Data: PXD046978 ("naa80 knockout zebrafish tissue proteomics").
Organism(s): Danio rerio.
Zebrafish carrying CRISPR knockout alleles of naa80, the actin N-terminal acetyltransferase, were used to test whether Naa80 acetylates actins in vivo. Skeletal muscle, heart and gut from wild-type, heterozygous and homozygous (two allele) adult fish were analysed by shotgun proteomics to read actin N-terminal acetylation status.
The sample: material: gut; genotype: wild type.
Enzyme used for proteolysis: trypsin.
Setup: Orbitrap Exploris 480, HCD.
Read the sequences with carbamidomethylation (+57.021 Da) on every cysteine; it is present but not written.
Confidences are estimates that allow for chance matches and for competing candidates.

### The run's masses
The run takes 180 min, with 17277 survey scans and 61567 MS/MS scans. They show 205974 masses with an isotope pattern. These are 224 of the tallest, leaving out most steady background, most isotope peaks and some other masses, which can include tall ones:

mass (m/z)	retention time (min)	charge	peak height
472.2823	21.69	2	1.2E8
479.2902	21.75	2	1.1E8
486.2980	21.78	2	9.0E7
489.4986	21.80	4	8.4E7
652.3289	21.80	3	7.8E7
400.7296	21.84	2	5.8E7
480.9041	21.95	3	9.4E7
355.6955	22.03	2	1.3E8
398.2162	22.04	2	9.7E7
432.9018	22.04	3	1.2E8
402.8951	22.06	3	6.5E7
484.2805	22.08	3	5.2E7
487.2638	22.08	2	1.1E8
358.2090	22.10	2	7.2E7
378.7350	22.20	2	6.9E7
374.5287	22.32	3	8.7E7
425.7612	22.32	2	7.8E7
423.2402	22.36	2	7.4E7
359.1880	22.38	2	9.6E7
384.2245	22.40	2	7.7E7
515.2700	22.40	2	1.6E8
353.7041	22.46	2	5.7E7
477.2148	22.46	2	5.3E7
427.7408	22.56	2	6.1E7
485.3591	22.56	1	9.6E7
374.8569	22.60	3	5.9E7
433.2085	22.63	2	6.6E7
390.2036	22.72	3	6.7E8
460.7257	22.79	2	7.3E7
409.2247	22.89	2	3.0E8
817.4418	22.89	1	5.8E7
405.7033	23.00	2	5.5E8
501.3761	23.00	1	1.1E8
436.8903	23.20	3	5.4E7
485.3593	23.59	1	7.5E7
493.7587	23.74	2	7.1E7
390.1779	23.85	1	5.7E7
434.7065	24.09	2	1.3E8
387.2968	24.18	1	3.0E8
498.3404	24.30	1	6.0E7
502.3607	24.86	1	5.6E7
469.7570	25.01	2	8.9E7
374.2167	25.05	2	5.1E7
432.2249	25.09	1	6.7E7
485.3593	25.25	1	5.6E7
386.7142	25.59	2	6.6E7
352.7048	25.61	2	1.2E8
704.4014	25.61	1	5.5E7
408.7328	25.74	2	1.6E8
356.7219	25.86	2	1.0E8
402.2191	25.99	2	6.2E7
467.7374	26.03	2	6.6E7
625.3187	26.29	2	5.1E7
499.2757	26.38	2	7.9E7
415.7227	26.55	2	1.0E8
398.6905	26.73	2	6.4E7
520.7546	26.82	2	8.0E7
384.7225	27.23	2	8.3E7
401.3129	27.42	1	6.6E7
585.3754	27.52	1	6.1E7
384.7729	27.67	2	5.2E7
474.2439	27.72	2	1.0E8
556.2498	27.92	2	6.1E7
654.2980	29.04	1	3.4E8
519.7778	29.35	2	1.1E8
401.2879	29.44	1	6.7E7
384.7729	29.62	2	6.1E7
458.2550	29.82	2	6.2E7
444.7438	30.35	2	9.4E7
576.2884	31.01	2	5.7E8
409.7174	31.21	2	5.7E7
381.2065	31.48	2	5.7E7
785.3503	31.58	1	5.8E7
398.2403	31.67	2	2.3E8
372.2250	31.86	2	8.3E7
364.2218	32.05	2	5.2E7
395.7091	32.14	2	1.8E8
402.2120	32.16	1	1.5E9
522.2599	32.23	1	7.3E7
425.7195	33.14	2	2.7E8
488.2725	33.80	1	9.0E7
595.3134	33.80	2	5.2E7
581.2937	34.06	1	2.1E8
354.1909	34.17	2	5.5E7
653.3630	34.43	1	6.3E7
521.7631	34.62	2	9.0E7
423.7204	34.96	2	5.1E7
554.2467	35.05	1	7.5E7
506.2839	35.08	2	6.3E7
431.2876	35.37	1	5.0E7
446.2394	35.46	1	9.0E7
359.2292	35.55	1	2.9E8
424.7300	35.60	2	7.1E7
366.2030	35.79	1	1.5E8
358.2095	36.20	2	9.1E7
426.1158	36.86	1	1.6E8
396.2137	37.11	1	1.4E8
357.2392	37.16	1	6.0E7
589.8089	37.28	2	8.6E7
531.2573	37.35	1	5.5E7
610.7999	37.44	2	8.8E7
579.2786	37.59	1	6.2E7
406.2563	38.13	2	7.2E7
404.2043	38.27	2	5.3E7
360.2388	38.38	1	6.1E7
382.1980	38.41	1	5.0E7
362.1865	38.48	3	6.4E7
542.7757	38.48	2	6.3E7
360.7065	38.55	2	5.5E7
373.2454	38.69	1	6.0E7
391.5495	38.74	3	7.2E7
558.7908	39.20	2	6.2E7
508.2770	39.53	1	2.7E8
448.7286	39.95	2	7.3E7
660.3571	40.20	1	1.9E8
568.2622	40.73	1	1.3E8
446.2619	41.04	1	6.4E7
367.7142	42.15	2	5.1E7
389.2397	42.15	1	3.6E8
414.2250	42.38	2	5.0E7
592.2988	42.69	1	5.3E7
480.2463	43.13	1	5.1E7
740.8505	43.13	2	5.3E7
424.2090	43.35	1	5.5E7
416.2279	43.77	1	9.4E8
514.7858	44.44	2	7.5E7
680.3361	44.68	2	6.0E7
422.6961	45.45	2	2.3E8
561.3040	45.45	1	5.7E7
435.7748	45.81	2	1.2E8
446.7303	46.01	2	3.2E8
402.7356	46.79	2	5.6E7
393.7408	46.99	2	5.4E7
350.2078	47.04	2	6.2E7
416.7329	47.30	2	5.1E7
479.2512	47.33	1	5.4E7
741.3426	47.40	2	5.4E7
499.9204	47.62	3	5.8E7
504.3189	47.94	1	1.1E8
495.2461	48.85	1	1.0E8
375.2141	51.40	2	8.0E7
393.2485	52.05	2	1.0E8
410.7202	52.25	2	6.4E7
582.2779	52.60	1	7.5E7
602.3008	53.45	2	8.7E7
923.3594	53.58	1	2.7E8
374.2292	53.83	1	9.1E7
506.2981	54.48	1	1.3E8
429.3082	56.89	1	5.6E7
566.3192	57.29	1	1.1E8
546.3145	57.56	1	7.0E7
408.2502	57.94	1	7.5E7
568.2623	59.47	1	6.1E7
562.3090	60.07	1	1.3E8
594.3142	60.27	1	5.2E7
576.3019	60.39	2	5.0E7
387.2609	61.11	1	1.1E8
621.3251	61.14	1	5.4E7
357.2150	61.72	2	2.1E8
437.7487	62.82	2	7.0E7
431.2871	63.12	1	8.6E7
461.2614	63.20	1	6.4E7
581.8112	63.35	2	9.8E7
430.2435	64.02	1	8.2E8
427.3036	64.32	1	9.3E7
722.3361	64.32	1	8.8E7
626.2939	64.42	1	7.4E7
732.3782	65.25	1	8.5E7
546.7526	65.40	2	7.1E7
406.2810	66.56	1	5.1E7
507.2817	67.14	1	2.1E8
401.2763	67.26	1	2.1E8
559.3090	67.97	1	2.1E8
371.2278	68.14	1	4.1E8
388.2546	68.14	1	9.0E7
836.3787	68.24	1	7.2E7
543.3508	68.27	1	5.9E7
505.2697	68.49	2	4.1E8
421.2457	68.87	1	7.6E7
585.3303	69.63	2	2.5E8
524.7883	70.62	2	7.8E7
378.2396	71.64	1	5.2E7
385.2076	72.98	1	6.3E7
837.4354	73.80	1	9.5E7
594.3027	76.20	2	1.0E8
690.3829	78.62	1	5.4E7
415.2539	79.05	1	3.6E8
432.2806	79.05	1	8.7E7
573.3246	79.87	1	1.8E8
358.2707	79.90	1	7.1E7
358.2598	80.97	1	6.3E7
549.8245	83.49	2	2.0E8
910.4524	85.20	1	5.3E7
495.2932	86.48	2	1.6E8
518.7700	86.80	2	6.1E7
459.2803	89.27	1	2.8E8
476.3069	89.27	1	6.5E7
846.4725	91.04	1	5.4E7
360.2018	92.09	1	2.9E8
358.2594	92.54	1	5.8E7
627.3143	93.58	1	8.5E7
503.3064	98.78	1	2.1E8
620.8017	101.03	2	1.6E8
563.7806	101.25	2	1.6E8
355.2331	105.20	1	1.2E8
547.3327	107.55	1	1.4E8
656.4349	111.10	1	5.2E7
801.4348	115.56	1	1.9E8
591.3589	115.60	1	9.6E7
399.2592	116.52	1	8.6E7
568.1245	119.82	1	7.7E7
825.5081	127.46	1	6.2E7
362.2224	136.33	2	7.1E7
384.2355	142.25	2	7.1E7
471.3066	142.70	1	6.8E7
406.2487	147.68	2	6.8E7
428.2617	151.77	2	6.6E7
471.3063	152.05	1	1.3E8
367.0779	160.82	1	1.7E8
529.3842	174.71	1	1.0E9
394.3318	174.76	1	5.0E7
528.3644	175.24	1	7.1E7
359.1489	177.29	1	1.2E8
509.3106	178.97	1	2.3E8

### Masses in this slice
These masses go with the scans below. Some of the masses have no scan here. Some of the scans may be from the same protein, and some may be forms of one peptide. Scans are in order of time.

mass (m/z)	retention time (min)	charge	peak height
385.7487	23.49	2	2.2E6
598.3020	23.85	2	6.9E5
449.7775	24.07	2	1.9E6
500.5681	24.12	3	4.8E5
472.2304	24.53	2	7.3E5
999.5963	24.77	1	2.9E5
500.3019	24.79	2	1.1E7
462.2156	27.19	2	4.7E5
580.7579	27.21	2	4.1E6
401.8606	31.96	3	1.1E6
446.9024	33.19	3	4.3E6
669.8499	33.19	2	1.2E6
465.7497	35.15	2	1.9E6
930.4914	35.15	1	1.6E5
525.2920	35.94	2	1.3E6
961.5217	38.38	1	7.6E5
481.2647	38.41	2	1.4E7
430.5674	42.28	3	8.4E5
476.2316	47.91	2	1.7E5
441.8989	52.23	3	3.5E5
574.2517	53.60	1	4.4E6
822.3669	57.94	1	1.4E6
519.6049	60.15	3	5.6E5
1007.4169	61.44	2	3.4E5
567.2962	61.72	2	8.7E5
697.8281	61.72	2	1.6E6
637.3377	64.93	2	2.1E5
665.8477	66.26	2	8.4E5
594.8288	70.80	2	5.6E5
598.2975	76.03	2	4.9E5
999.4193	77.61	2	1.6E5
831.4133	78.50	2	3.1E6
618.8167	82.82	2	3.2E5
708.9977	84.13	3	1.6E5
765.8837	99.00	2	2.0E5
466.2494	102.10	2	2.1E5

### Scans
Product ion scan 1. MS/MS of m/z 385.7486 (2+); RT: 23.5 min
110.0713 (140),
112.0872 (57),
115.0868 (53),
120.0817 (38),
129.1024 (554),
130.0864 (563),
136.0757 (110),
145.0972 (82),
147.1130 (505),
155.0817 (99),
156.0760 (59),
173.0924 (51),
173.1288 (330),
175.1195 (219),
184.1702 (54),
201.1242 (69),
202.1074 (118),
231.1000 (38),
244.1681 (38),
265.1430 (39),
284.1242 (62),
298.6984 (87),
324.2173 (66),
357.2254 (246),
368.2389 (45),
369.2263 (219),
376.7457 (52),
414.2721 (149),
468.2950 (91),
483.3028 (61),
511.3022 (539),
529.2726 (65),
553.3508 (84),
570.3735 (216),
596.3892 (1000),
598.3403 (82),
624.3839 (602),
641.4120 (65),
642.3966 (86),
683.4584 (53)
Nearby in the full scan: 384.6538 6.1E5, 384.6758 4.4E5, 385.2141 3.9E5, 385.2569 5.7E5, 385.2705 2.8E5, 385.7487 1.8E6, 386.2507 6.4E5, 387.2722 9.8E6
Likeliest peptide: SLRPGIK (prob. 0.98)
Protein: Non-selective voltage-gated ion channel VDAC2 (vdac2, Q8AWD0)
Ion assignments: 112.0872 (immonium R-NH3); 129.1024 (y(1)-H2O); 130.0864 (y(1)-NH3); 147.1130 (y(1)); 155.0817 (int. PG); 173.1288 (a(2)); 201.1242 (b(2)); 357.2254 (b(3)); 376.7457 (prec-H2O^2+); 414.2721 (y(4)); 483.3028 (a(5)); 511.3022 (b(5)); 553.3508 (y(5)-NH3); 570.3735 (y(5)); 596.3892 (a(6)); 624.3839 (b(6)); 683.4584 (y(6))

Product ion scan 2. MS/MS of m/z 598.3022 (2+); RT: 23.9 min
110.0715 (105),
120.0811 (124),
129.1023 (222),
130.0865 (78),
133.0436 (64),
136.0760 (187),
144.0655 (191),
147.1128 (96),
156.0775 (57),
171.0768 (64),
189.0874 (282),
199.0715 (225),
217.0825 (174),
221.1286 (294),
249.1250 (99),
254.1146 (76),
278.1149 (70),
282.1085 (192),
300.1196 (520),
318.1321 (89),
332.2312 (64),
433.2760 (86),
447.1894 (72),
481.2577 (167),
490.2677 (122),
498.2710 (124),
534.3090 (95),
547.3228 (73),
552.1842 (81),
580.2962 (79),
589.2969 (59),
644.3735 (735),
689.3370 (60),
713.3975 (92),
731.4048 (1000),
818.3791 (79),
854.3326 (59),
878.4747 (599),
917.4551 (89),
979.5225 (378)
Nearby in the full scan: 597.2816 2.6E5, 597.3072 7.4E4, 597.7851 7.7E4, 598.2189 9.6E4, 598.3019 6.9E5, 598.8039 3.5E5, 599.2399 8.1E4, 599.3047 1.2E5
Likeliest peptide: DTTFSPNTGKK (prob. 0.99)
Protein: Non-selective voltage-gated ion channel VDAC2 (vdac2, Q8AWD0)
Ion assignments: 120.0811 (immonium F); 129.1023 (y(1)-H2O); 130.0865 (y(1)-NH3); 147.1128 (y(1)); 189.0874 (a(2)); 199.0715 (b(2)-H2O); 217.0825 (b(2)); 221.1286 (int. TF-CO); 249.1250 (int. TF); 300.1196 (b(3)-H2O); 318.1321 (b(3)); 332.2312 (y(3)); 433.2760 (y(4)); 447.1894 (b(4)-H2O); 481.2577 (y(9)-H2O^2+); 490.2677 (y(9)^2+); 498.2710 (int. PNTGK); 547.3228 (y(5)); 589.2969 (prec-H2O^2+); 644.3735 (y(6)); 713.3975 (y(7)-H2O); 731.4048 (y(7)); 878.4747 (y(8)); 979.5225 (y(9))

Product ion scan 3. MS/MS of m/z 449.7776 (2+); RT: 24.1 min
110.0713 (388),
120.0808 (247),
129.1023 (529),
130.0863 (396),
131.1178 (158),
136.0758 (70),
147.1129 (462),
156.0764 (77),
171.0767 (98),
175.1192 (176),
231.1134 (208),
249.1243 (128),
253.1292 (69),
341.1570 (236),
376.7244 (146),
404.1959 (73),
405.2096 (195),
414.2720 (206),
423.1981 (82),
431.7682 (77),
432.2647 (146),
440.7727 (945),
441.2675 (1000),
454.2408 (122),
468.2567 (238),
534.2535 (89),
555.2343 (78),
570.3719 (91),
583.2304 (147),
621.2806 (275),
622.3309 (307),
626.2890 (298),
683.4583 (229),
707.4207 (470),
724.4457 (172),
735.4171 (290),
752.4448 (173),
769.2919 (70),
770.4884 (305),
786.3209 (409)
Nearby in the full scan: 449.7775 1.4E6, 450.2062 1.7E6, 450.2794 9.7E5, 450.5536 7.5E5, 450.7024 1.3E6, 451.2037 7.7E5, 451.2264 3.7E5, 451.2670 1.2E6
Relative to scan 1, this peptide measures about 128.06 Da heavier. Shared peaks include scan 1's y(1), y(4), y(5) and y(6). Shifted by that mass: that scan's b(6) to 752.4448 (b(7) here).
Likeliest peptide: QSLRPGIK (prob. 0.99)
Protein: Non-selective voltage-gated ion channel VDAC2 (vdac2, Q8AWD0)
Ion assignments: 129.1023 (y(1)-H2O); 130.0863 (y(1)-NH3); 147.1129 (y(1)); 376.7244 (b(7)^2+); 414.2720 (y(4)); 440.7727 (prec-H2O^2+); 441.2675 (prec-NH3^2+); 468.2567 (b(4)-NH3); 570.3719 (y(5)); 622.3309 (b(6)-NH3); 683.4583 (y(6)); 724.4457 (a(7)); 735.4171 (b(7)-NH3); 752.4448 (b(7)); 770.4884 (y(7))

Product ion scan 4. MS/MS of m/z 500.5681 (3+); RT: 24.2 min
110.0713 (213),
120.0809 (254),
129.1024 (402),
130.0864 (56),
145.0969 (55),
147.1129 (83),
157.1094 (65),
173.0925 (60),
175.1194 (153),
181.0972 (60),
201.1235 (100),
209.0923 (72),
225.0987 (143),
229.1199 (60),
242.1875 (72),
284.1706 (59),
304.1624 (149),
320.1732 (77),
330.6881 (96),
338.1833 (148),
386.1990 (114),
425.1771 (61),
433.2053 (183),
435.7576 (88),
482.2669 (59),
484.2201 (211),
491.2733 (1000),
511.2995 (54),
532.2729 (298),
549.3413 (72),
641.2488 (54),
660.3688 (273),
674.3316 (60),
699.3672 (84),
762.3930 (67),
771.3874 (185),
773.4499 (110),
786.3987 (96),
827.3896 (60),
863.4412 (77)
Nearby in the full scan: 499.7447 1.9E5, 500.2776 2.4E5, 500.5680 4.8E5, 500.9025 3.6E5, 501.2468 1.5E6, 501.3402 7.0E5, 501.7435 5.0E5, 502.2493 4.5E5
Likeliest peptide: SHAESENSFNIHK (prob. 0.99)
Protein: Thromboxane-A synthase isoform X1 (tbxas1, A0AC58HUM6)
Ion assignments: 110.0713 (immonium H); 120.0809 (immonium F); 129.1024 (y(1)-H2O); 130.0864 (y(1)-NH3); 147.1129 (y(1)); 225.0987 (b(2)); 284.1706 (y(2)); 425.1771 (b(4)); 511.2995 (y(4)); 641.2488 (b(6))

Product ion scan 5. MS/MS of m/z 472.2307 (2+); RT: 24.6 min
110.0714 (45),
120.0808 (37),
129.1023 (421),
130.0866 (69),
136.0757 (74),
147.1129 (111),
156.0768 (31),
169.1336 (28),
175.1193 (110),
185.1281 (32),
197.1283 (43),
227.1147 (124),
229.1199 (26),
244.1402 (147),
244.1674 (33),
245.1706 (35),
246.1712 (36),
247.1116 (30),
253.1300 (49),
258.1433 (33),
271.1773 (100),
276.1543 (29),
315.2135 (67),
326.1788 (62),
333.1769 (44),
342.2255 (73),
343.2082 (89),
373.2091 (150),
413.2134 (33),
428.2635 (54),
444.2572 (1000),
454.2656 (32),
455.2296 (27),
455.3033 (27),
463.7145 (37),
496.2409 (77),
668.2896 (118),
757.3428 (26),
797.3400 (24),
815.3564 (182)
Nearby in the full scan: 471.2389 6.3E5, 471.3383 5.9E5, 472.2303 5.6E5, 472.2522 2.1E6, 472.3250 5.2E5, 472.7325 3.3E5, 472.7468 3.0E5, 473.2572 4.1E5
Likeliest peptide: KFGDYGEK (prob. 0.99)
Protein: Heterogeneous nuclear ribonucleoprotein U-like 1 (hnrnpul1, Q6NUT5)
Ion assignments: 120.0808 (immonium F); 129.1023 (y(1)-H2O); 130.0866 (y(1)-NH3); 136.0757 (immonium Y); 147.1129 (y(1)); 258.1433 (y(2)-H2O); 276.1543 (y(2)); 333.1769 (y(3)); 463.7145 (prec-NH3^2+); 496.2409 (y(4)); 668.2896 (y(6)); 797.3400 (b(7)); 815.3564 (y(7))

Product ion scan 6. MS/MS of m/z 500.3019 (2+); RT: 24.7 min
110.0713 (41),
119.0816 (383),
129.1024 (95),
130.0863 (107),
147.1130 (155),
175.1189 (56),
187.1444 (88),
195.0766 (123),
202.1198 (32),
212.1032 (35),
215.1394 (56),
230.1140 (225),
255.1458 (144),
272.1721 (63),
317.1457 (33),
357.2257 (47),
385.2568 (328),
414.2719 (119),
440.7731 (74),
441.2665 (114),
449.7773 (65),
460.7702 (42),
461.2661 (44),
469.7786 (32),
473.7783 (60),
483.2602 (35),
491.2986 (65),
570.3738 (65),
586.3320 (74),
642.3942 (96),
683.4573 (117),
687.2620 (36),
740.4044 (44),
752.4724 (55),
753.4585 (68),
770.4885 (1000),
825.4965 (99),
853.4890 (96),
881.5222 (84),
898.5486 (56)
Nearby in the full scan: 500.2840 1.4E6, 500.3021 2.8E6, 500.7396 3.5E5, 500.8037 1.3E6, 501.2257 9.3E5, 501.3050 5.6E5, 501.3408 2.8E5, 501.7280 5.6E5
Relative to scan 3, the neutral mass is about 101.05 Da heavier. Recurring here: scan 3's y(1), y(4), y(5), y(6) and y(7). Moved by the same mass: that scan's b(7) to 853.4890 (b(8) here).
Likeliest peptide: TQSLRPGIK (prob. 0.99)
Protein: Non-selective voltage-gated ion channel VDAC2 (vdac2, Q8AWD0)
Ion assignments: 129.1024 (y(1)-H2O); 130.0863 (y(1)-NH3); 147.1130 (y(1)); 202.1198 (a(2)); 212.1032 (b(2)-H2O); 230.1140 (b(2)); 317.1457 (b(3)); 357.2257 (int. SLR); 414.2719 (y(4)); 440.7731 (y(8)-H2O^2+); 441.2665 (y(8)-NH3^2+); 449.7773 (y(8)^2+); 491.2986 (prec-H2O^2+); 570.3738 (y(5)); 586.3320 (b(5)); 683.4573 (y(6)); 740.4044 (b(7)); 752.4724 (y(7)-H2O); 753.4585 (y(7)-NH3); 770.4885 (y(7)); 825.4965 (a(8)); 853.4890 (b(8)); 881.5222 (y(8)-NH3); 898.5486 (y(8))

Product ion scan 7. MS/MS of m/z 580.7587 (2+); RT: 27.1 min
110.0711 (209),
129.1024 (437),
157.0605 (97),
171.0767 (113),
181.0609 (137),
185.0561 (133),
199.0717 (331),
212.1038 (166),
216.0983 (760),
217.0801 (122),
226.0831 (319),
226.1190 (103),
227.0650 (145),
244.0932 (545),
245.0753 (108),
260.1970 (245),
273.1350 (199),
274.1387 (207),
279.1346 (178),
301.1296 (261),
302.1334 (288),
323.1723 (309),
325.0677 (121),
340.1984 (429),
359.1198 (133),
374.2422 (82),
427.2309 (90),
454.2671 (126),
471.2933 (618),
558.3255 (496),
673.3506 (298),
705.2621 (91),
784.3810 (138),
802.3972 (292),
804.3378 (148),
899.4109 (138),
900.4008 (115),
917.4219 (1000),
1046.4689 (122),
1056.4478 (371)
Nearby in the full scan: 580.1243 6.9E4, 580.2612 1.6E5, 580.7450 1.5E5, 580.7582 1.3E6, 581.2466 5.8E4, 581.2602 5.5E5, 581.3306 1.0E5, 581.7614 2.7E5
Likeliest peptide: NEDEDSPNKL (prob. 0.99)
Protein: Large ribosomal subunit protein eL31 (rpl31, Q24JV3)
Ion assignments: 212.1038 (int. PN); 216.0983 (a(2)); 217.0801 (int. ED-CO); 226.0831 (b(2)-H2O); 227.0650 (b(2)-NH3); 244.0932 (b(2)); 245.0753 (int. ED); 260.1970 (y(2)); 340.1984 (int. PNK); 359.1198 (b(3)); 374.2422 (y(3)); 427.2309 (int. SPNK); 454.2671 (y(4)-NH3); 471.2933 (y(4)); 558.3255 (y(5)); 673.3506 (y(6)); 784.3810 (y(7)-H2O); 802.3972 (y(7)); 899.4109 (y(8)-H2O); 900.4008 (y(8)-NH3); 917.4219 (y(8)); 1046.4689 (y(9))

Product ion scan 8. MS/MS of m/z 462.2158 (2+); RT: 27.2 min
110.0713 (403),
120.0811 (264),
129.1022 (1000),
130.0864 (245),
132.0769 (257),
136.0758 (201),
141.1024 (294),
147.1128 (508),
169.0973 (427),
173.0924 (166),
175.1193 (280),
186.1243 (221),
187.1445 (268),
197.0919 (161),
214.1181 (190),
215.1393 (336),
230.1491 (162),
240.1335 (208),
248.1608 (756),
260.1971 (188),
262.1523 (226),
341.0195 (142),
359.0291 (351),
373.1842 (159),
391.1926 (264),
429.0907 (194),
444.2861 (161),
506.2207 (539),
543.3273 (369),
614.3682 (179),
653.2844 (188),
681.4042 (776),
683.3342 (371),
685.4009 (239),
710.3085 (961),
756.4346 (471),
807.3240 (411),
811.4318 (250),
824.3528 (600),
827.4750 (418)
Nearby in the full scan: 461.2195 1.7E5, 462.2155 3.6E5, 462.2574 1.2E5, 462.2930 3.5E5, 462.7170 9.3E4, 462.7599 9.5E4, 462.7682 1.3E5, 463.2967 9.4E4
Likeliest peptide: VNGFDESR (prob. 0.99)
Protein: Unconventional myosin-Ib (myo1b, A0A8M1RIU5)
Ion assignments: 120.0811 (immonium F); 175.1193 (y(1)); 186.1243 (a(2)); 197.0919 (b(2)-NH3); 214.1181 (b(2)); 262.1523 (y(2)); 373.1842 (y(3)-H2O); 391.1926 (y(3)); 506.2207 (y(4)); 653.2844 (y(5)); 710.3085 (y(6)); 807.3240 (y(7)-NH3); 824.3528 (y(7))

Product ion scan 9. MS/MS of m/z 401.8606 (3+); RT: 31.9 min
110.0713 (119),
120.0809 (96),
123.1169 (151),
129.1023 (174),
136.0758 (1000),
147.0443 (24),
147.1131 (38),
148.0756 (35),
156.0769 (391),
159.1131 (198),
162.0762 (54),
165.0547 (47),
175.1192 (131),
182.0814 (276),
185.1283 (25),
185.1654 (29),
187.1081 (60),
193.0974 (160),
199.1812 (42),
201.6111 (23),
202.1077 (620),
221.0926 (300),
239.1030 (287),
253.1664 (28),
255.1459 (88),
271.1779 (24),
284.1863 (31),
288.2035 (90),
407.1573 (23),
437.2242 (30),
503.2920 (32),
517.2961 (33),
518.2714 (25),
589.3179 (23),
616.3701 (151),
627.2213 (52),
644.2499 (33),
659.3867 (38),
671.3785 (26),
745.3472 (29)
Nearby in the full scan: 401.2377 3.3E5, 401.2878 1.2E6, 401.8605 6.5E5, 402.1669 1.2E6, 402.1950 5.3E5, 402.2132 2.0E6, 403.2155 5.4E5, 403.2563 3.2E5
Likeliest peptide: NDTKEDVFVH (prob. 0.75) / other (prob. 0.25)
Protein: Y-box-binding protein 1 (ybx1, B5DE31), if the peptide is right
Ion assignments: 110.0713 (immonium H); 120.0809 (immonium F); 156.0769 (y(1)); 201.6111 (y(3)^2+); 255.1459 (y(2)); 437.2242 (y(7)^2+); 745.3472 (y(6))

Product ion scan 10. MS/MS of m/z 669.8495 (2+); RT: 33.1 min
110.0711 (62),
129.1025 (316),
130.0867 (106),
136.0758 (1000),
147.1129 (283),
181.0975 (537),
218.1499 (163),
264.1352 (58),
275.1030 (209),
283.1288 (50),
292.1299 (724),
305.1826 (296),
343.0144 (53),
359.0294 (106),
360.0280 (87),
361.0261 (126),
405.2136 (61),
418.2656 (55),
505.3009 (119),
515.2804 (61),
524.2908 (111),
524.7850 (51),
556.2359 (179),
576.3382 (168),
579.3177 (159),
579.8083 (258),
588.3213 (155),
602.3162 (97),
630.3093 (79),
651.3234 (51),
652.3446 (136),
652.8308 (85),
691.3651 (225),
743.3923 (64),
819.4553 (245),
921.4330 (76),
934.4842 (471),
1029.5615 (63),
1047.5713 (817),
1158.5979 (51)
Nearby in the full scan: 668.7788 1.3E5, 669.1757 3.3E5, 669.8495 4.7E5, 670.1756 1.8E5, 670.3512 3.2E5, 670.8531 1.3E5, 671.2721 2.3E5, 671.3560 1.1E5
Likeliest peptide: YQLDKDASISAK (prob. 0.98)
Protein: Non-selective voltage-gated ion channel VDAC2 (vdac2, Q8AWD0)
Ion assignments: 129.1025 (y(1)-H2O); 130.0867 (y(1)-NH3); 136.0758 (immonium Y); 147.1129 (y(1)); 218.1499 (y(2)); 264.1352 (a(2)); 275.1030 (b(2)-NH3); 292.1299 (b(2)); 305.1826 (y(3)); 405.2136 (b(3)); 418.2656 (y(4)); 505.3009 (y(5)); 515.2804 (y(10)-H2O^2+); 524.2908 (y(10)^2+); 576.3382 (y(6)); 579.3177 (y(11)-H2O^2+); 579.8083 (y(11)-NH3^2+); 588.3213 (y(11)^2+); 691.3651 (y(7)); 819.4553 (y(8)); 921.4330 (b(8)); 934.4842 (y(9)); 1029.5615 (y(10)-H2O); 1047.5713 (y(10)); 1158.5979 (y(11)-NH3)

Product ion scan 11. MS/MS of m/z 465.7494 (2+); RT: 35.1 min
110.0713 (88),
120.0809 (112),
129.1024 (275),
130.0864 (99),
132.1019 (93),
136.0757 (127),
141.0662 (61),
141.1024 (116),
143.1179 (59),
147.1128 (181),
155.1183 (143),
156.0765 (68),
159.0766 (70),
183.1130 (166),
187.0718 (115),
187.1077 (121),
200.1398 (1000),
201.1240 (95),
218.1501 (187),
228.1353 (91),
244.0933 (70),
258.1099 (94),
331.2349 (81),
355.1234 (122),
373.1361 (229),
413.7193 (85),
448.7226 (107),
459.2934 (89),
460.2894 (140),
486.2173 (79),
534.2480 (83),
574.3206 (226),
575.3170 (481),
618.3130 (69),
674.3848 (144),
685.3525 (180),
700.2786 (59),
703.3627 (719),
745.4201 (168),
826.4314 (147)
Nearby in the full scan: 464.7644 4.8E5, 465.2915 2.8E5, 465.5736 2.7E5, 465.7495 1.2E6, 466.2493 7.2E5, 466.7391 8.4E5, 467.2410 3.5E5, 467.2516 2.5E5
Likeliest peptide: NIEDQIAK (prob. 0.99)
Protein: Non-selective voltage-gated ion channel VDAC2 (vdac2, Q8AWD0)
Ion assignments: 129.1024 (y(1)-H2O); 130.0864 (y(1)-NH3); 147.1128 (y(1)); 200.1398 (a(2)); 201.1240 (y(2)-NH3); 218.1501 (y(2)); 228.1353 (b(2)); 244.0933 (int. DQ); 331.2349 (y(3)); 355.1234 (int. EDQ-H2O); 373.1361 (int. EDQ); 459.2934 (y(4)); 486.2173 (int. IEDQ); 574.3206 (y(5)); 685.3525 (y(6)-H2O); 703.3627 (y(6))

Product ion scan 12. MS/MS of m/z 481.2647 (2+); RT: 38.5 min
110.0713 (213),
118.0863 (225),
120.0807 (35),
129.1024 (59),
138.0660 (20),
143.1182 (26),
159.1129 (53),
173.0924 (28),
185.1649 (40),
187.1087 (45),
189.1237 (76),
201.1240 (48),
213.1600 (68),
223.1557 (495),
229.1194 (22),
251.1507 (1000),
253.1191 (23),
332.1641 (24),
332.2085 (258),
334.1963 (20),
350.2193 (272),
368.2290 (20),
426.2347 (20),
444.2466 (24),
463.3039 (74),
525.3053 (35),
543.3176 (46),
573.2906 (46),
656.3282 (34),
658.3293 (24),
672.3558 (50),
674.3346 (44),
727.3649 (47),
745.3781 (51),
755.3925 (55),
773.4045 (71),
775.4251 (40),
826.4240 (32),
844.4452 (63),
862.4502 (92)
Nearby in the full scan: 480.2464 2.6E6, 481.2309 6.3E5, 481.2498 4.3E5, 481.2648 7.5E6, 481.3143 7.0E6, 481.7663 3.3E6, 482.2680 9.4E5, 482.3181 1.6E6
Likeliest peptide: VSDKLETAV (prob. 0.99)
Protein: Non-selective voltage-gated ion channel VDAC2 (vdac2, Q8AWD0)
Ion assignments: 118.0863 (y(1)); 159.1129 (a(2)); 187.1087 (b(2)); 189.1237 (y(2)); 444.2466 (int. SDKL); 525.3053 (b(5)-H2O); 543.3176 (b(5)); 672.3558 (b(6)); 755.3925 (b(7)-H2O); 773.4045 (b(7)); 775.4251 (y(7)); 826.4240 (b(8)-H2O); 844.4452 (b(8)); 862.4502 (y(8))

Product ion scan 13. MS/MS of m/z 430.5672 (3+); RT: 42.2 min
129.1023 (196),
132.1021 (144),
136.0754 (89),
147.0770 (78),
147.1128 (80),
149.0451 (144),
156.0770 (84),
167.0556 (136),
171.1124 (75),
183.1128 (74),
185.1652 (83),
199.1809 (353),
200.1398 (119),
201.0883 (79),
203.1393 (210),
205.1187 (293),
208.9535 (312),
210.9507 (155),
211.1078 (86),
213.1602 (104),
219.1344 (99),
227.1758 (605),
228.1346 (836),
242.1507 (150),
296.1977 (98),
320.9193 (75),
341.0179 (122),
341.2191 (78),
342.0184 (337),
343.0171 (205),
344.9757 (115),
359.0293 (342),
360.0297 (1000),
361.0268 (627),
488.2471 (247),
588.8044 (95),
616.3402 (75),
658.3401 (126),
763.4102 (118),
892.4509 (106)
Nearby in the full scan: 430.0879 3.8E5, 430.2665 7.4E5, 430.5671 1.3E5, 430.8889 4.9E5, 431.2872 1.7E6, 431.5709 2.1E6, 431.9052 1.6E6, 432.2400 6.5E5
Likeliest peptide: LGNIEFKPESR (prob. 0.90)
Protein: Unconventional myosin-Ib (myo1b, A0A8M1RIU5)
Ion assignments: 171.1124 (b(2)); 488.2471 (y(4)); 588.8044 (y(10)^2+); 616.3402 (y(5)); 763.4102 (y(6)); 892.4509 (y(7))

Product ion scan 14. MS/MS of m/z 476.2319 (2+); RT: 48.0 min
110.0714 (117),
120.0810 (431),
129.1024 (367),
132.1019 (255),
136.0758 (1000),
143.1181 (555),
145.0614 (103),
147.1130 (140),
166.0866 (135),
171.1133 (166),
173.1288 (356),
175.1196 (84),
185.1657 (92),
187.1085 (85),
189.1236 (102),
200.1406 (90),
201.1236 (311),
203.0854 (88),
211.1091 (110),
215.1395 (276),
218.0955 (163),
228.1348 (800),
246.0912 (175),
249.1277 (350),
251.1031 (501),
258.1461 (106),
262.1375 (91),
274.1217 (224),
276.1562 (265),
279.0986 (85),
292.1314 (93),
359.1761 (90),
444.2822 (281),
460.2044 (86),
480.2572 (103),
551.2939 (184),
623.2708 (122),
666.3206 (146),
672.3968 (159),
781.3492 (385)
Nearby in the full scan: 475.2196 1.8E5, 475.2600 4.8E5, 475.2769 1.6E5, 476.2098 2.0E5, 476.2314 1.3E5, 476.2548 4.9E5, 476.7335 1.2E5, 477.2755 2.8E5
Likeliest peptide: GLDDAASFR (prob. 0.90)
Protein: Unconventional myosin-Ib (myo1b, A0A8M1RIU5)
Ion assignments: 120.0810 (immonium F); 143.1181 (a(2)); 171.1133 (b(2)); 175.1196 (y(1)); 258.1461 (a(3)); 480.2572 (y(4)); 551.2939 (y(5)); 666.3206 (y(6)); 781.3492 (y(7))

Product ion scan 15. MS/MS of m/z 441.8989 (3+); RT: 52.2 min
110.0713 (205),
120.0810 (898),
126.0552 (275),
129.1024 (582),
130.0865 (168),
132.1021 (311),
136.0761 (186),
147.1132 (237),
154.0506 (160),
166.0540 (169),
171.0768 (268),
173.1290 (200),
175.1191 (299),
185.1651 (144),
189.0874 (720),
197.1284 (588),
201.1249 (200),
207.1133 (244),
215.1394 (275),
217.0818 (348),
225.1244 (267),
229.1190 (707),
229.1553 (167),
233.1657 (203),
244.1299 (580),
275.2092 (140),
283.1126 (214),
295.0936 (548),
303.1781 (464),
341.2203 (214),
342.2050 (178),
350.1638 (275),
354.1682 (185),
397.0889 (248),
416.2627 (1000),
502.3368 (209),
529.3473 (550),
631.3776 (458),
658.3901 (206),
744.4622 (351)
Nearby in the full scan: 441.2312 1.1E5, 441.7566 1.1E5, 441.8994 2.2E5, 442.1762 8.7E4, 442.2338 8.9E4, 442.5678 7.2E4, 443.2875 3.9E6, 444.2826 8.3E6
Likeliest peptide: SEESFIENLKK (prob. 0.99)
Protein: Unconventional myosin-Ib (myo1b, A0A8M1RIU5)
Ion assignments: 120.0810 (immonium F); 129.1024 (y(1)-H2O); 130.0865 (y(1)-NH3); 147.1132 (y(1)); 189.0874 (a(2)); 217.0818 (b(2)); 275.2092 (y(2)); 502.3368 (y(4)); 631.3776 (y(5)); 744.4622 (y(6))

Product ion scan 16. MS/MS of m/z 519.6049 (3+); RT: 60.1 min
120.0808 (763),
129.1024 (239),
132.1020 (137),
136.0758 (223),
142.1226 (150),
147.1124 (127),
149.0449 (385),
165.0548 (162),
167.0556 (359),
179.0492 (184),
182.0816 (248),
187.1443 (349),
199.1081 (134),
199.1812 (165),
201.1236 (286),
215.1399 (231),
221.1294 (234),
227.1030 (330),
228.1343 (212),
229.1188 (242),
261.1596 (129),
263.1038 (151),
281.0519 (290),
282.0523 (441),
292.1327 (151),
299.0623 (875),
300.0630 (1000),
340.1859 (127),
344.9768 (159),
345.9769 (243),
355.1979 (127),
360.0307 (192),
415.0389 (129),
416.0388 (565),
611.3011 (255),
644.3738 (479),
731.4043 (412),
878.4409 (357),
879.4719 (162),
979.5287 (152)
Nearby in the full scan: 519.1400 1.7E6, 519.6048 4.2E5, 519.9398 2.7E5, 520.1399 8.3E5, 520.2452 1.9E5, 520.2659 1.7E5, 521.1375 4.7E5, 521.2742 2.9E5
Relative to scan 2, the neutral mass is about 361.20 Da heavier. Recurring here: that scan's y(1), y(6), y(7) and y(9).
Likeliest peptide: LTFDTTFSPNTGKK (prob. 0.90)
Protein: Non-selective voltage-gated ion channel VDAC2 (vdac2, Q8AWD0)
Ion assignments: 120.0808 (immonium F); 129.1024 (y(1)-H2O); 147.1124 (y(1)); 187.1443 (a(2)); 215.1399 (b(2)); 644.3738 (y(6)); 731.4043 (y(7)); 979.5287 (y(9))

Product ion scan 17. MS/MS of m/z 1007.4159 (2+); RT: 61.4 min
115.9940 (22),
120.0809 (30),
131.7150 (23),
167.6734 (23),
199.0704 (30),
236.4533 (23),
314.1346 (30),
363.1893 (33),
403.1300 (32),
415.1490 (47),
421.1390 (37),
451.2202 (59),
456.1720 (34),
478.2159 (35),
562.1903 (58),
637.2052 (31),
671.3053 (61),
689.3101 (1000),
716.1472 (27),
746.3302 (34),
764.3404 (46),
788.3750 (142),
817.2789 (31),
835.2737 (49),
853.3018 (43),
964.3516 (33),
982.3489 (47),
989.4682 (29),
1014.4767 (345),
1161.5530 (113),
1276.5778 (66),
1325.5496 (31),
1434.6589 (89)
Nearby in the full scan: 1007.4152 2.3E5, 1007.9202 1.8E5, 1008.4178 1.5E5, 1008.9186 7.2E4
Likeliest peptide: ESSEM[Oxidation]GTDFPEVPNDESK (prob. 0.99)
Protein: Heterogeneous nuclear ribonucleoprotein U-like 1 (hnrnpul1, Q6NUT5)
Ion assignments: 120.0809 (immonium F); 199.0704 (b(2)-H2O); 363.1893 (y(3)); 415.1490 (b(4)-H2O); 421.1390 (int. SEM[Oxidation]G); 456.1720 (int. PNDE); 478.2159 (y(4)); 562.1903 (b(5)-H2O); 637.2052 (b(6)); 671.3053 (y(6)-H2O); 689.3101 (y(6)); 788.3750 (y(7)); 835.2737 (b(8)-H2O); 853.3018 (b(8)); 982.3489 (b(9)-H2O); 1014.4767 (y(9)); 1161.5530 (y(10)); 1276.5778 (y(11)); 1434.6589 (y(13))

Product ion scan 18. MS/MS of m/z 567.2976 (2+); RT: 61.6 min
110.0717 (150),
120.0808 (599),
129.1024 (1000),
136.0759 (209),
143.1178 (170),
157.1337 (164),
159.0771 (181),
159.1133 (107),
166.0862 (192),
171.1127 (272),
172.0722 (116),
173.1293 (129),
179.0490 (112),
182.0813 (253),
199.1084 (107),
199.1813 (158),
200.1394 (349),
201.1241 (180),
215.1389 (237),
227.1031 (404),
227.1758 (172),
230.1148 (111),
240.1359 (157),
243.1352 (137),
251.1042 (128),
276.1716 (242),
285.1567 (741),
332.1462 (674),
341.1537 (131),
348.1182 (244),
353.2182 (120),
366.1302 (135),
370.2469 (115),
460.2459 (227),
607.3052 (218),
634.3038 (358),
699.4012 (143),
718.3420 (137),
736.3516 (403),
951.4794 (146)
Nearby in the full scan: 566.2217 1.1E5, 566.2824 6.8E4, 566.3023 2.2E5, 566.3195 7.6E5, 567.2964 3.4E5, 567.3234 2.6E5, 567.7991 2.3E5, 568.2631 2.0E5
Compared with scan 13, this peptide measures about 156.10 Da lighter. Recurring here: that scan's b(2). Shifted by that mass: that scan's y(4) to 332.1462 (y(3) here), y(5) to 460.2459 (y(4) here), y(6) to 607.3052 (y(5) here), y(7) to 736.3516 (y(6) here).
Likeliest peptide: LGNIEFKPES (prob. 0.99)
Protein: Unconventional myosin-Ib (myo1b, A0A8M1RIU5)
Ion assignments: 120.0808 (immonium F); 143.1178 (a(2)); 171.1127 (b(2)); 285.1567 (b(3)); 332.1462 (y(3)); 460.2459 (y(4)); 607.3052 (y(5)); 718.3420 (y(6)-H2O); 736.3516 (y(6))

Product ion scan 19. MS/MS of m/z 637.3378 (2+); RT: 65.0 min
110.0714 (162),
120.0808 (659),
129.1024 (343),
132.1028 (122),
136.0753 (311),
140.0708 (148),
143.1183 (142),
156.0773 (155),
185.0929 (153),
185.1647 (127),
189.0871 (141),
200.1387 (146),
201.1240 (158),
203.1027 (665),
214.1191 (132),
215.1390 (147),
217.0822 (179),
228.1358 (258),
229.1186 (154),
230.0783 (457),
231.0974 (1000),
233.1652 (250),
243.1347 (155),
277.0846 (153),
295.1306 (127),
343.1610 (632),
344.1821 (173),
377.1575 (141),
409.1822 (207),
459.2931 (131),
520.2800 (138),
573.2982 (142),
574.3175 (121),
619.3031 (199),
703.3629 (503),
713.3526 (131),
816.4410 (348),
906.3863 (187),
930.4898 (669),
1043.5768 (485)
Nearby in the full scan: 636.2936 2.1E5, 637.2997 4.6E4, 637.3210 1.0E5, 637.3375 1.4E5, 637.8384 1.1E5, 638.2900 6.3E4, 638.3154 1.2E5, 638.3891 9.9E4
Compared with scan 11, the neutral mass is about 343.18 Da heavier. Recurring here: scan 11's y(4), y(5) and y(6).
Likeliest peptide: TEINIEDQIAK (prob. 0.99)
Protein: Non-selective voltage-gated ion channel VDAC2 (vdac2, Q8AWD0)
Ion assignments: 129.1024 (y(1)-H2O); 200.1387 (y(2)-H2O); 201.1240 (y(2)-NH3); 203.1027 (a(2)); 231.0974 (b(2)); 344.1821 (b(3)); 459.2931 (y(4)); 574.3175 (y(5)); 703.3629 (y(6)); 816.4410 (y(7)); 930.4898 (y(8)); 1043.5768 (y(9))

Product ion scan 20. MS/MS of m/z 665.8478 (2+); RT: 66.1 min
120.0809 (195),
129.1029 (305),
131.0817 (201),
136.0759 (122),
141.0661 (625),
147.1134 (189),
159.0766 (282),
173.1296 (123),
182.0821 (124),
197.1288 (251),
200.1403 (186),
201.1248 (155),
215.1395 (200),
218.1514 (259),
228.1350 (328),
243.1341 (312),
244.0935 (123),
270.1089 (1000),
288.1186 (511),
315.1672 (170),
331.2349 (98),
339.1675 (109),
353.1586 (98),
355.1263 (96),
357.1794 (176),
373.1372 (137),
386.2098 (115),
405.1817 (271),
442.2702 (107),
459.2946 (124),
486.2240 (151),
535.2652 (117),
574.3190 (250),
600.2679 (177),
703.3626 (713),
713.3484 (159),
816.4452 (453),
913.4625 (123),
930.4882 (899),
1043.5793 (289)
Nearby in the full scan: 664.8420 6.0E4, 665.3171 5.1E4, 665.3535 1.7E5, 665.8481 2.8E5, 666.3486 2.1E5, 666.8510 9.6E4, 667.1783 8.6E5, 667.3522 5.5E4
Relative to scan 19, the neutral mass is about 57.02 Da heavier. Shared peaks include that scan's y(4), y(5), y(6), y(7), y(8) and y(9). Shifted by that mass: scan 19's b(2) to 288.1186 (b(3) here).
Likeliest peptide: GTEINIEDQIAK (prob. 0.99)
Protein: Non-selective voltage-gated ion channel VDAC2 (vdac2, Q8AWD0)
Ion assignments: 129.1029 (y(1)-H2O); 131.0817 (a(2)); 141.0661 (b(2)-H2O); 147.1134 (y(1)); 159.0766 (b(2)); 200.1403 (y(2)-H2O); 201.1248 (y(2)-NH3); 215.1395 (int. EI-CO); 218.1514 (y(2)); 228.1350 (int. IN); 243.1341 (int. EI); 244.0935 (int. DQ); 270.1089 (b(3)-H2O); 288.1186 (b(3)); 331.2349 (y(3)); 339.1675 (int. EIN-H2O); 355.1263 (int. EDQ-H2O); 357.1794 (int. EIN); 373.1372 (int. EDQ); 442.2702 (y(4)-NH3); 459.2946 (y(4)); 574.3190 (y(5)); 703.3626 (y(6)); 816.4452 (y(7)); 913.4625 (y(8)-NH3); 930.4882 (y(8)); 1043.5793 (y(9))

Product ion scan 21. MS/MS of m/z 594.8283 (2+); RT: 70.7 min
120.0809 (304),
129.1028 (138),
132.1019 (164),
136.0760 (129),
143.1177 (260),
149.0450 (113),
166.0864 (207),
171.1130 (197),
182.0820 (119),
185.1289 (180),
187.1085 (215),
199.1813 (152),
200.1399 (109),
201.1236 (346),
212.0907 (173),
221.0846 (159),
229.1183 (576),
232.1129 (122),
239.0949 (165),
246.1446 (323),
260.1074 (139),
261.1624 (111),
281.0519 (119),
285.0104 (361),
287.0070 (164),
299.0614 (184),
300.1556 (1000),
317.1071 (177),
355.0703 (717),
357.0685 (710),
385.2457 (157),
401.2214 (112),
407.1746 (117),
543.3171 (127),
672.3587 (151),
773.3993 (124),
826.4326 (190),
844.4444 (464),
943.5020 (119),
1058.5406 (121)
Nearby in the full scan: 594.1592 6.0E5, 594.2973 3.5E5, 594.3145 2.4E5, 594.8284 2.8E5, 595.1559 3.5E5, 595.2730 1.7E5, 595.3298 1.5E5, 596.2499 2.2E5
Relative to scan 12, the neutral mass is about 227.13 Da heavier. Shared peaks include that scan's b(2), b(5), b(6), b(7) and b(8).
Likeliest peptide: VSDKLETAVNL (prob. 0.99)
Protein: Non-selective voltage-gated ion channel VDAC2 (vdac2, Q8AWD0)
Ion assignments: 132.1019 (y(1)); 187.1085 (b(2)); 229.1183 (y(2)-NH3); 246.1446 (y(2)); 543.3171 (b(5)); 672.3587 (b(6)); 773.3993 (b(7)); 826.4326 (b(8)-H2O); 844.4444 (b(8)); 943.5020 (b(9))

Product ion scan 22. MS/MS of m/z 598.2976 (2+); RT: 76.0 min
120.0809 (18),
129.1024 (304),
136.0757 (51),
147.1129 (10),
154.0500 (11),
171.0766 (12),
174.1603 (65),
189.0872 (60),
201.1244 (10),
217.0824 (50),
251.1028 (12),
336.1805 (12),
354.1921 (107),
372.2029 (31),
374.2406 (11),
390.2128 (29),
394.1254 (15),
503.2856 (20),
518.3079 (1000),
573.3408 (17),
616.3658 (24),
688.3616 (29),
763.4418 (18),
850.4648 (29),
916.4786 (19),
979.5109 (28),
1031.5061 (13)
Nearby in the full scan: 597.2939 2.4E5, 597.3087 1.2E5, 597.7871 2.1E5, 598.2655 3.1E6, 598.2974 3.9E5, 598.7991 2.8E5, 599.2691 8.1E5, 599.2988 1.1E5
Against scan 15, this peptide measures about 128.09 Da lighter. Recurring here: that scan's b(2) and y(1). Moved by the same mass: scan 15's y(4) to 374.2406 (y(3) here), y(5) to 503.2856 (y(4) here), y(6) to 616.3658 (y(5) here).
Likeliest peptide: SEESFIENLK (prob. 0.90)
Protein: Unconventional myosin-Ib (myo1b, A0A8M1RIU5)
Ion assignments: 120.0809 (immonium F); 129.1024 (y(1)-H2O); 147.1129 (y(1)); 189.0872 (a(2)); 217.0824 (b(2)); 374.2406 (y(3)); 503.2856 (y(4)); 616.3658 (y(5)); 763.4418 (y(6)); 850.4648 (y(7)); 979.5109 (y(8))

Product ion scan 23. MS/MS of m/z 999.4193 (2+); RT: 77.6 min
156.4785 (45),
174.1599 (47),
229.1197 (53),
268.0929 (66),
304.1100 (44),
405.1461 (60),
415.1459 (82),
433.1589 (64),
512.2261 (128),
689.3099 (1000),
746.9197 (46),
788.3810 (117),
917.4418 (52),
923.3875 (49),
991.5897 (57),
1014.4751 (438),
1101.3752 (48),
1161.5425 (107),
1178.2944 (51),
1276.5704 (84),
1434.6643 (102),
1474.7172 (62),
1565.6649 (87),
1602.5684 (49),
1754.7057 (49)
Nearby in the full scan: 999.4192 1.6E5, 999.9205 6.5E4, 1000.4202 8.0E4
Against scan 17, the neutral mass is about 15.99 Da lighter. Shared peaks include that scan's y(6), y(7), y(9), y(10) and y(11).
Likeliest peptide: ESSEMGTDFPEVPNDESK (prob. 0.90)
Protein: Heterogeneous nuclear ribonucleoprotein U-like 1 (hnrnpul1, Q6NUT5)
Ion assignments: 229.1197 (int. EV); 304.1100 (b(3)); 405.1461 (int. SEMG); 415.1459 (b(4)-H2O); 433.1589 (b(4)); 689.3099 (y(6)); 788.3810 (y(7)); 1014.4751 (y(9)); 1161.5425 (y(10)); 1276.5704 (y(11)); 1565.6649 (y(14))

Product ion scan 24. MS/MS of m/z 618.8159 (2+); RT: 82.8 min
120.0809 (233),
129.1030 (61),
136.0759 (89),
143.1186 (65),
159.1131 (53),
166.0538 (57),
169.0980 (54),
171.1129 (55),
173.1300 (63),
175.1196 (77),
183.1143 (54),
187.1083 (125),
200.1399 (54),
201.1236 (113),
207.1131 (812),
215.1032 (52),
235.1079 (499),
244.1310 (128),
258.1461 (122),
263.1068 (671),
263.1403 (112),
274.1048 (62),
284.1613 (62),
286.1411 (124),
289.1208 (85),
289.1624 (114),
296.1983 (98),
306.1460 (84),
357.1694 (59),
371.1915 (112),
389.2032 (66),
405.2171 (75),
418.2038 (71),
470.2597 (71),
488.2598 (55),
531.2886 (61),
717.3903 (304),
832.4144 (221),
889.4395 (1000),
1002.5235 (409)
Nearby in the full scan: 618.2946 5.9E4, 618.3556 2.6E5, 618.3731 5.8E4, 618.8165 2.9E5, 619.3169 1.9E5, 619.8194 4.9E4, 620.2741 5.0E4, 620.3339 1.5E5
Likeliest peptide: SFIGDVSLENR (prob. 0.99)
Protein: Heterogeneous nuclear ribonucleoprotein U-like 1 (hnrnpul1, Q6NUT5)
Ion assignments: 120.0809 (immonium F); 143.1186 (int. IG-CO); 159.1131 (int. VS-CO); 169.0980 (int. VS-H2O); 171.1129 (int. IG); 173.1300 (int. SL-CO); 175.1196 (y(1)); 183.1143 (int. SL-H2O); 187.1083 (int. VS); 201.1236 (int. SL); 207.1131 (a(2)); 215.1032 (int. DV); 235.1079 (b(2)); 286.1411 (int. IGD); 289.1624 (y(2)); 405.2171 (b(4)); 418.2038 (y(3)); 531.2886 (y(4)); 717.3903 (y(6)); 832.4144 (y(7)); 889.4395 (y(8)); 1002.5235 (y(9))

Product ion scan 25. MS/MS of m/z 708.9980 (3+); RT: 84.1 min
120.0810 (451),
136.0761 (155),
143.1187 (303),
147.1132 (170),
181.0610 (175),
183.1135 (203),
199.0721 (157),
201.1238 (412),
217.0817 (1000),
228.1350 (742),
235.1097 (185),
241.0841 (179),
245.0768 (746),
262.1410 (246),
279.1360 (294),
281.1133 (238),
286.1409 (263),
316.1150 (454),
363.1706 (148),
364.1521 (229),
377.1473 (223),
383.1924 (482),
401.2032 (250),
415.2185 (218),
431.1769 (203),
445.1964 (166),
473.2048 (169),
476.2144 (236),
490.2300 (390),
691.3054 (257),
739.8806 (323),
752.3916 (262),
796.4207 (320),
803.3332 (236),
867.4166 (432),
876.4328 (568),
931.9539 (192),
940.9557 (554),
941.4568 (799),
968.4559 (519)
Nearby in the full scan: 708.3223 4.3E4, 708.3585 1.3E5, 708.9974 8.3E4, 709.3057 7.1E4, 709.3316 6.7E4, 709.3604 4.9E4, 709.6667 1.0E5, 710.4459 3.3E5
Likeliest peptide: DEECLRPGTVTDETFLDK (prob. 0.99)
Protein: Unconventional myosin-Ib (myo1b, A0A8M1RIU5)
Ion assignments: 120.0810 (immonium F); 147.1132 (y(1)); 183.1135 (int. TV-H2O); 201.1238 (int. TV); 217.0817 (a(2)); 245.0768 (b(2)); 262.1410 (y(2)); 445.1964 (int. VTDE); 476.2144 (y(8)-NH3^2+); 739.8806 (y(13)^2+); 752.3916 (y(6)); 796.4207 (y(14)^2+); 803.3332 (b(6)); 867.4166 (y(7)); 876.4328 (y(15)^2+); 931.9539 (y(16)-H2O^2+); 940.9557 (y(16)^2+); 941.4568 (y(16)^2+ iso1); 968.4559 (y(8))

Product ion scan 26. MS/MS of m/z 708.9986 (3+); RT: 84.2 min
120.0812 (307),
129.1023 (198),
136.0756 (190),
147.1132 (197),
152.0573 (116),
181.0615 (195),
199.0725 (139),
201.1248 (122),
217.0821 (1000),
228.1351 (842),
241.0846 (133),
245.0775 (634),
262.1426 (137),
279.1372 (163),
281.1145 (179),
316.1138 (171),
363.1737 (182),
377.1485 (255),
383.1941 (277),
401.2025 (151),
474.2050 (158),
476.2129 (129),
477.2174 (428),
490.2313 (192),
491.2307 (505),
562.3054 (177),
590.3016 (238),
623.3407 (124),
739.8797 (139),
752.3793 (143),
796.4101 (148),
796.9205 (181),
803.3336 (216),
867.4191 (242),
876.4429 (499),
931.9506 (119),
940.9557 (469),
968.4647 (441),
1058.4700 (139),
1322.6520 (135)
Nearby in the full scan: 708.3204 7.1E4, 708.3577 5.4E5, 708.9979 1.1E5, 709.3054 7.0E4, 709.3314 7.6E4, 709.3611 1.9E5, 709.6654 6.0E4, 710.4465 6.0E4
The same precursor as scan 25 and at about the same time. Recurring here: that scan's y(2), y(6), y(7), y(8), y(13)^2+, y(14)^2+, y(15)^2+ and y(16)^2+.
Likeliest peptide: DEECLRPGTVTDETFLDK (prob. 0.99)
Protein: Unconventional myosin-Ib (myo1b, A0A8M1RIU5)
Ion assignments: 120.0812 (immonium F); 129.1023 (y(1)-H2O); 147.1132 (y(1)); 201.1248 (int. TV); 217.0821 (a(2)); 245.0775 (b(2)); 262.1426 (y(2)); 476.2129 (y(8)-NH3^2+); 623.3407 (y(5)); 739.8797 (y(13)^2+); 752.3793 (y(6)); 796.4101 (y(14)^2+); 803.3336 (b(6)); 867.4191 (y(7)); 876.4429 (y(15)^2+); 931.9506 (y(16)-H2O^2+); 940.9557 (y(16)^2+); 968.4647 (y(8)); 1058.4700 (b(9)); 1322.6520 (y(12))

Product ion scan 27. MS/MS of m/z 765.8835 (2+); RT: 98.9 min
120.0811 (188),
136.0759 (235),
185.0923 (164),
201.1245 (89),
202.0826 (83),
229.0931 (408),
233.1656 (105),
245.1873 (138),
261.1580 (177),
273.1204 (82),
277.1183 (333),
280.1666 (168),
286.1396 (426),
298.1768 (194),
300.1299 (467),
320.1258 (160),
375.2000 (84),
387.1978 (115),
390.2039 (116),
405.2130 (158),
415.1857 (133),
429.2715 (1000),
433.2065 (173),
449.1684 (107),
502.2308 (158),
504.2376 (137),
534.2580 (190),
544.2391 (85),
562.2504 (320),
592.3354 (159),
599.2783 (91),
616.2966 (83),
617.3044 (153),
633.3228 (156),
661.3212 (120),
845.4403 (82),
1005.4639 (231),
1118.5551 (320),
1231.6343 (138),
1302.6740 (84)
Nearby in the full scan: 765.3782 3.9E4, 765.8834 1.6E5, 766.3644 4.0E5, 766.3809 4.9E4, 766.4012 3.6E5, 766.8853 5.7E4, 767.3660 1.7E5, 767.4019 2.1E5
Likeliest peptide: NNAIICDLIENNK (prob. 0.99)
Protein: Unconventional myosin-Ib (myo1b, A0A8M1RIU5)
Ion assignments: 229.0931 (b(2)); 261.1580 (y(2)); 300.1299 (b(3)); 375.2000 (y(3)); 502.2308 (int. IICD); 504.2376 (y(4)); 845.4403 (y(7)); 1005.4639 (y(8)); 1118.5551 (y(9)); 1231.6343 (y(10)); 1302.6740 (y(11))

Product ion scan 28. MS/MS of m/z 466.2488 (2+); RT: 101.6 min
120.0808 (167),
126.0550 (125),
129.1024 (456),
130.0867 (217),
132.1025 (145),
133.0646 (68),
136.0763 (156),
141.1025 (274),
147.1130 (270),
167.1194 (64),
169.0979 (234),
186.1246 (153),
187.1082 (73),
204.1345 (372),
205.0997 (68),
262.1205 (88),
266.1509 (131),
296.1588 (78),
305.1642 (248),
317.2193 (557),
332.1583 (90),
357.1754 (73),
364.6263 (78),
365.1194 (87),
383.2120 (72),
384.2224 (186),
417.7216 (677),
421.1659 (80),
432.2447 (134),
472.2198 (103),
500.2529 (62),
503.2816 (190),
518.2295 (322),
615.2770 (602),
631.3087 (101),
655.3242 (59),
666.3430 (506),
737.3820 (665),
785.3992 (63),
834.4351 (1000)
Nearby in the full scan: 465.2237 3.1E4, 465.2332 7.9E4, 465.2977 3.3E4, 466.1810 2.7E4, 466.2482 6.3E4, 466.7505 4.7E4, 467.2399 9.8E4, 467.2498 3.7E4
Likeliest peptide: PPAYADLGK (prob. 0.99)
Protein: Non-selective voltage-gated ion channel VDAC2 (vdac2, Q8AWD0)
Ion assignments: 129.1024 (y(1)-H2O); 130.0867 (y(1)-NH3); 136.0763 (immonium Y); 141.1025 (int. PA-CO); 147.1130 (y(1)); 167.1194 (a(2)); 169.0979 (int. PA); 186.1246 (y(2)-H2O); 187.1082 (y(2)-NH3); 204.1345 (y(2)); 266.1509 (b(3)); 317.2193 (y(3)); 332.1583 (int. PAY); 357.1754 (int. ADLG); 417.7216 (y(8)^2+); 432.2447 (y(4)); 500.2529 (b(5)); 503.2816 (y(5)); 615.2770 (b(6)); 631.3087 (int. PAYADL); 666.3430 (y(6)); 737.3820 (y(7)); 834.4351 (y(8))

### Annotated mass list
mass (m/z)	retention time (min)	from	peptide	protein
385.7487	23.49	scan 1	SLRPGIK	vdac2
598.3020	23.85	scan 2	DTTFSPNTGKK	vdac2
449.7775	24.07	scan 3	QSLRPGIK	vdac2
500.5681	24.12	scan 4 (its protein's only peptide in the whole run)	SHAESENSFNIHK	tbxas1 (rests on one peptide)
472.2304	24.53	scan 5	KFGDYGEK	hnrnpul1
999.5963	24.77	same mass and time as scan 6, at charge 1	TQSLRPGIK	vdac2
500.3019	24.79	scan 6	TQSLRPGIK	vdac2
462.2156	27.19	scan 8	VNGFDESR	myo1b
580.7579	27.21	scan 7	NEDEDSPNKL	rpl31
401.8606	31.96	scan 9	NDTKEDVFVH (uncertain)	ybx1, if the peptide is right
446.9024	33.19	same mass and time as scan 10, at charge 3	YQLDKDASISAK	vdac2
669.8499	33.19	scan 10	YQLDKDASISAK	vdac2
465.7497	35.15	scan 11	NIEDQIAK	vdac2
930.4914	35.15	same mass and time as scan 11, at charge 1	NIEDQIAK	vdac2
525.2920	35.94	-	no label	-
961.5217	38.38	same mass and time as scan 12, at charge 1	VSDKLETAV	vdac2
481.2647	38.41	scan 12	VSDKLETAV	vdac2
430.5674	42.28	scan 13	LGNIEFKPESR	myo1b
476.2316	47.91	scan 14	GLDDAASFR	myo1b
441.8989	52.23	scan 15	SEESFIENLKK	myo1b
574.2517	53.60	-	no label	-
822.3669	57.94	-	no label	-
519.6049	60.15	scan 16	LTFDTTFSPNTGKK	vdac2
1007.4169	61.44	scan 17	ESSEM[Oxidation]GTDFPEVPNDESK	hnrnpul1
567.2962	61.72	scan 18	LGNIEFKPES	myo1b
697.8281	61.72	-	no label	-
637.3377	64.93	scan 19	TEINIEDQIAK	vdac2
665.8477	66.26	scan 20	GTEINIEDQIAK	vdac2
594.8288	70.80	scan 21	VSDKLETAVNL	vdac2
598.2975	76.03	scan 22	SEESFIENLK	myo1b
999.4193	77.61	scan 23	ESSEMGTDFPEVPNDESK	hnrnpul1
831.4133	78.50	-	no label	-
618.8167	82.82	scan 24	SFIGDVSLENR	hnrnpul1
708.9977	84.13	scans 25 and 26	DEECLRPGTVTDETFLDK	myo1b
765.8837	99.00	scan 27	NNAIICDLIENNK	myo1b
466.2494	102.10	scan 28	PPAYADLGK	vdac2

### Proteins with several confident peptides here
- Scans 1, 2, 3, 6, 10, 11, 12, 16, 19, 20, 21 and 28: 12 peptides of Non-selective voltage-gated ion channel VDAC2 (vdac2, Q8AWD0). These scans cover residues 4-12, 82-93, 97-110, 198-208, 225-236 and 248-256 of its 283 residues.
- Scans 5, 17, 23 and 24: 3 peptides of Heterogeneous nuclear ribonucleoprotein U-like 1 (hnrnpul1, Q6NUT5). These scans cover residues 74-91, 305-312 and 388-398 of its 784 residues.
- Scans 8, 13, 14, 15, 18, 22, 25, 26 and 27: 8 peptides of Unconventional myosin-Ib (myo1b, A0A8M1RIU5). These scans cover residues 24-34, 241-249, 278-296, 438-450 and 458-475 of its 1165 residues.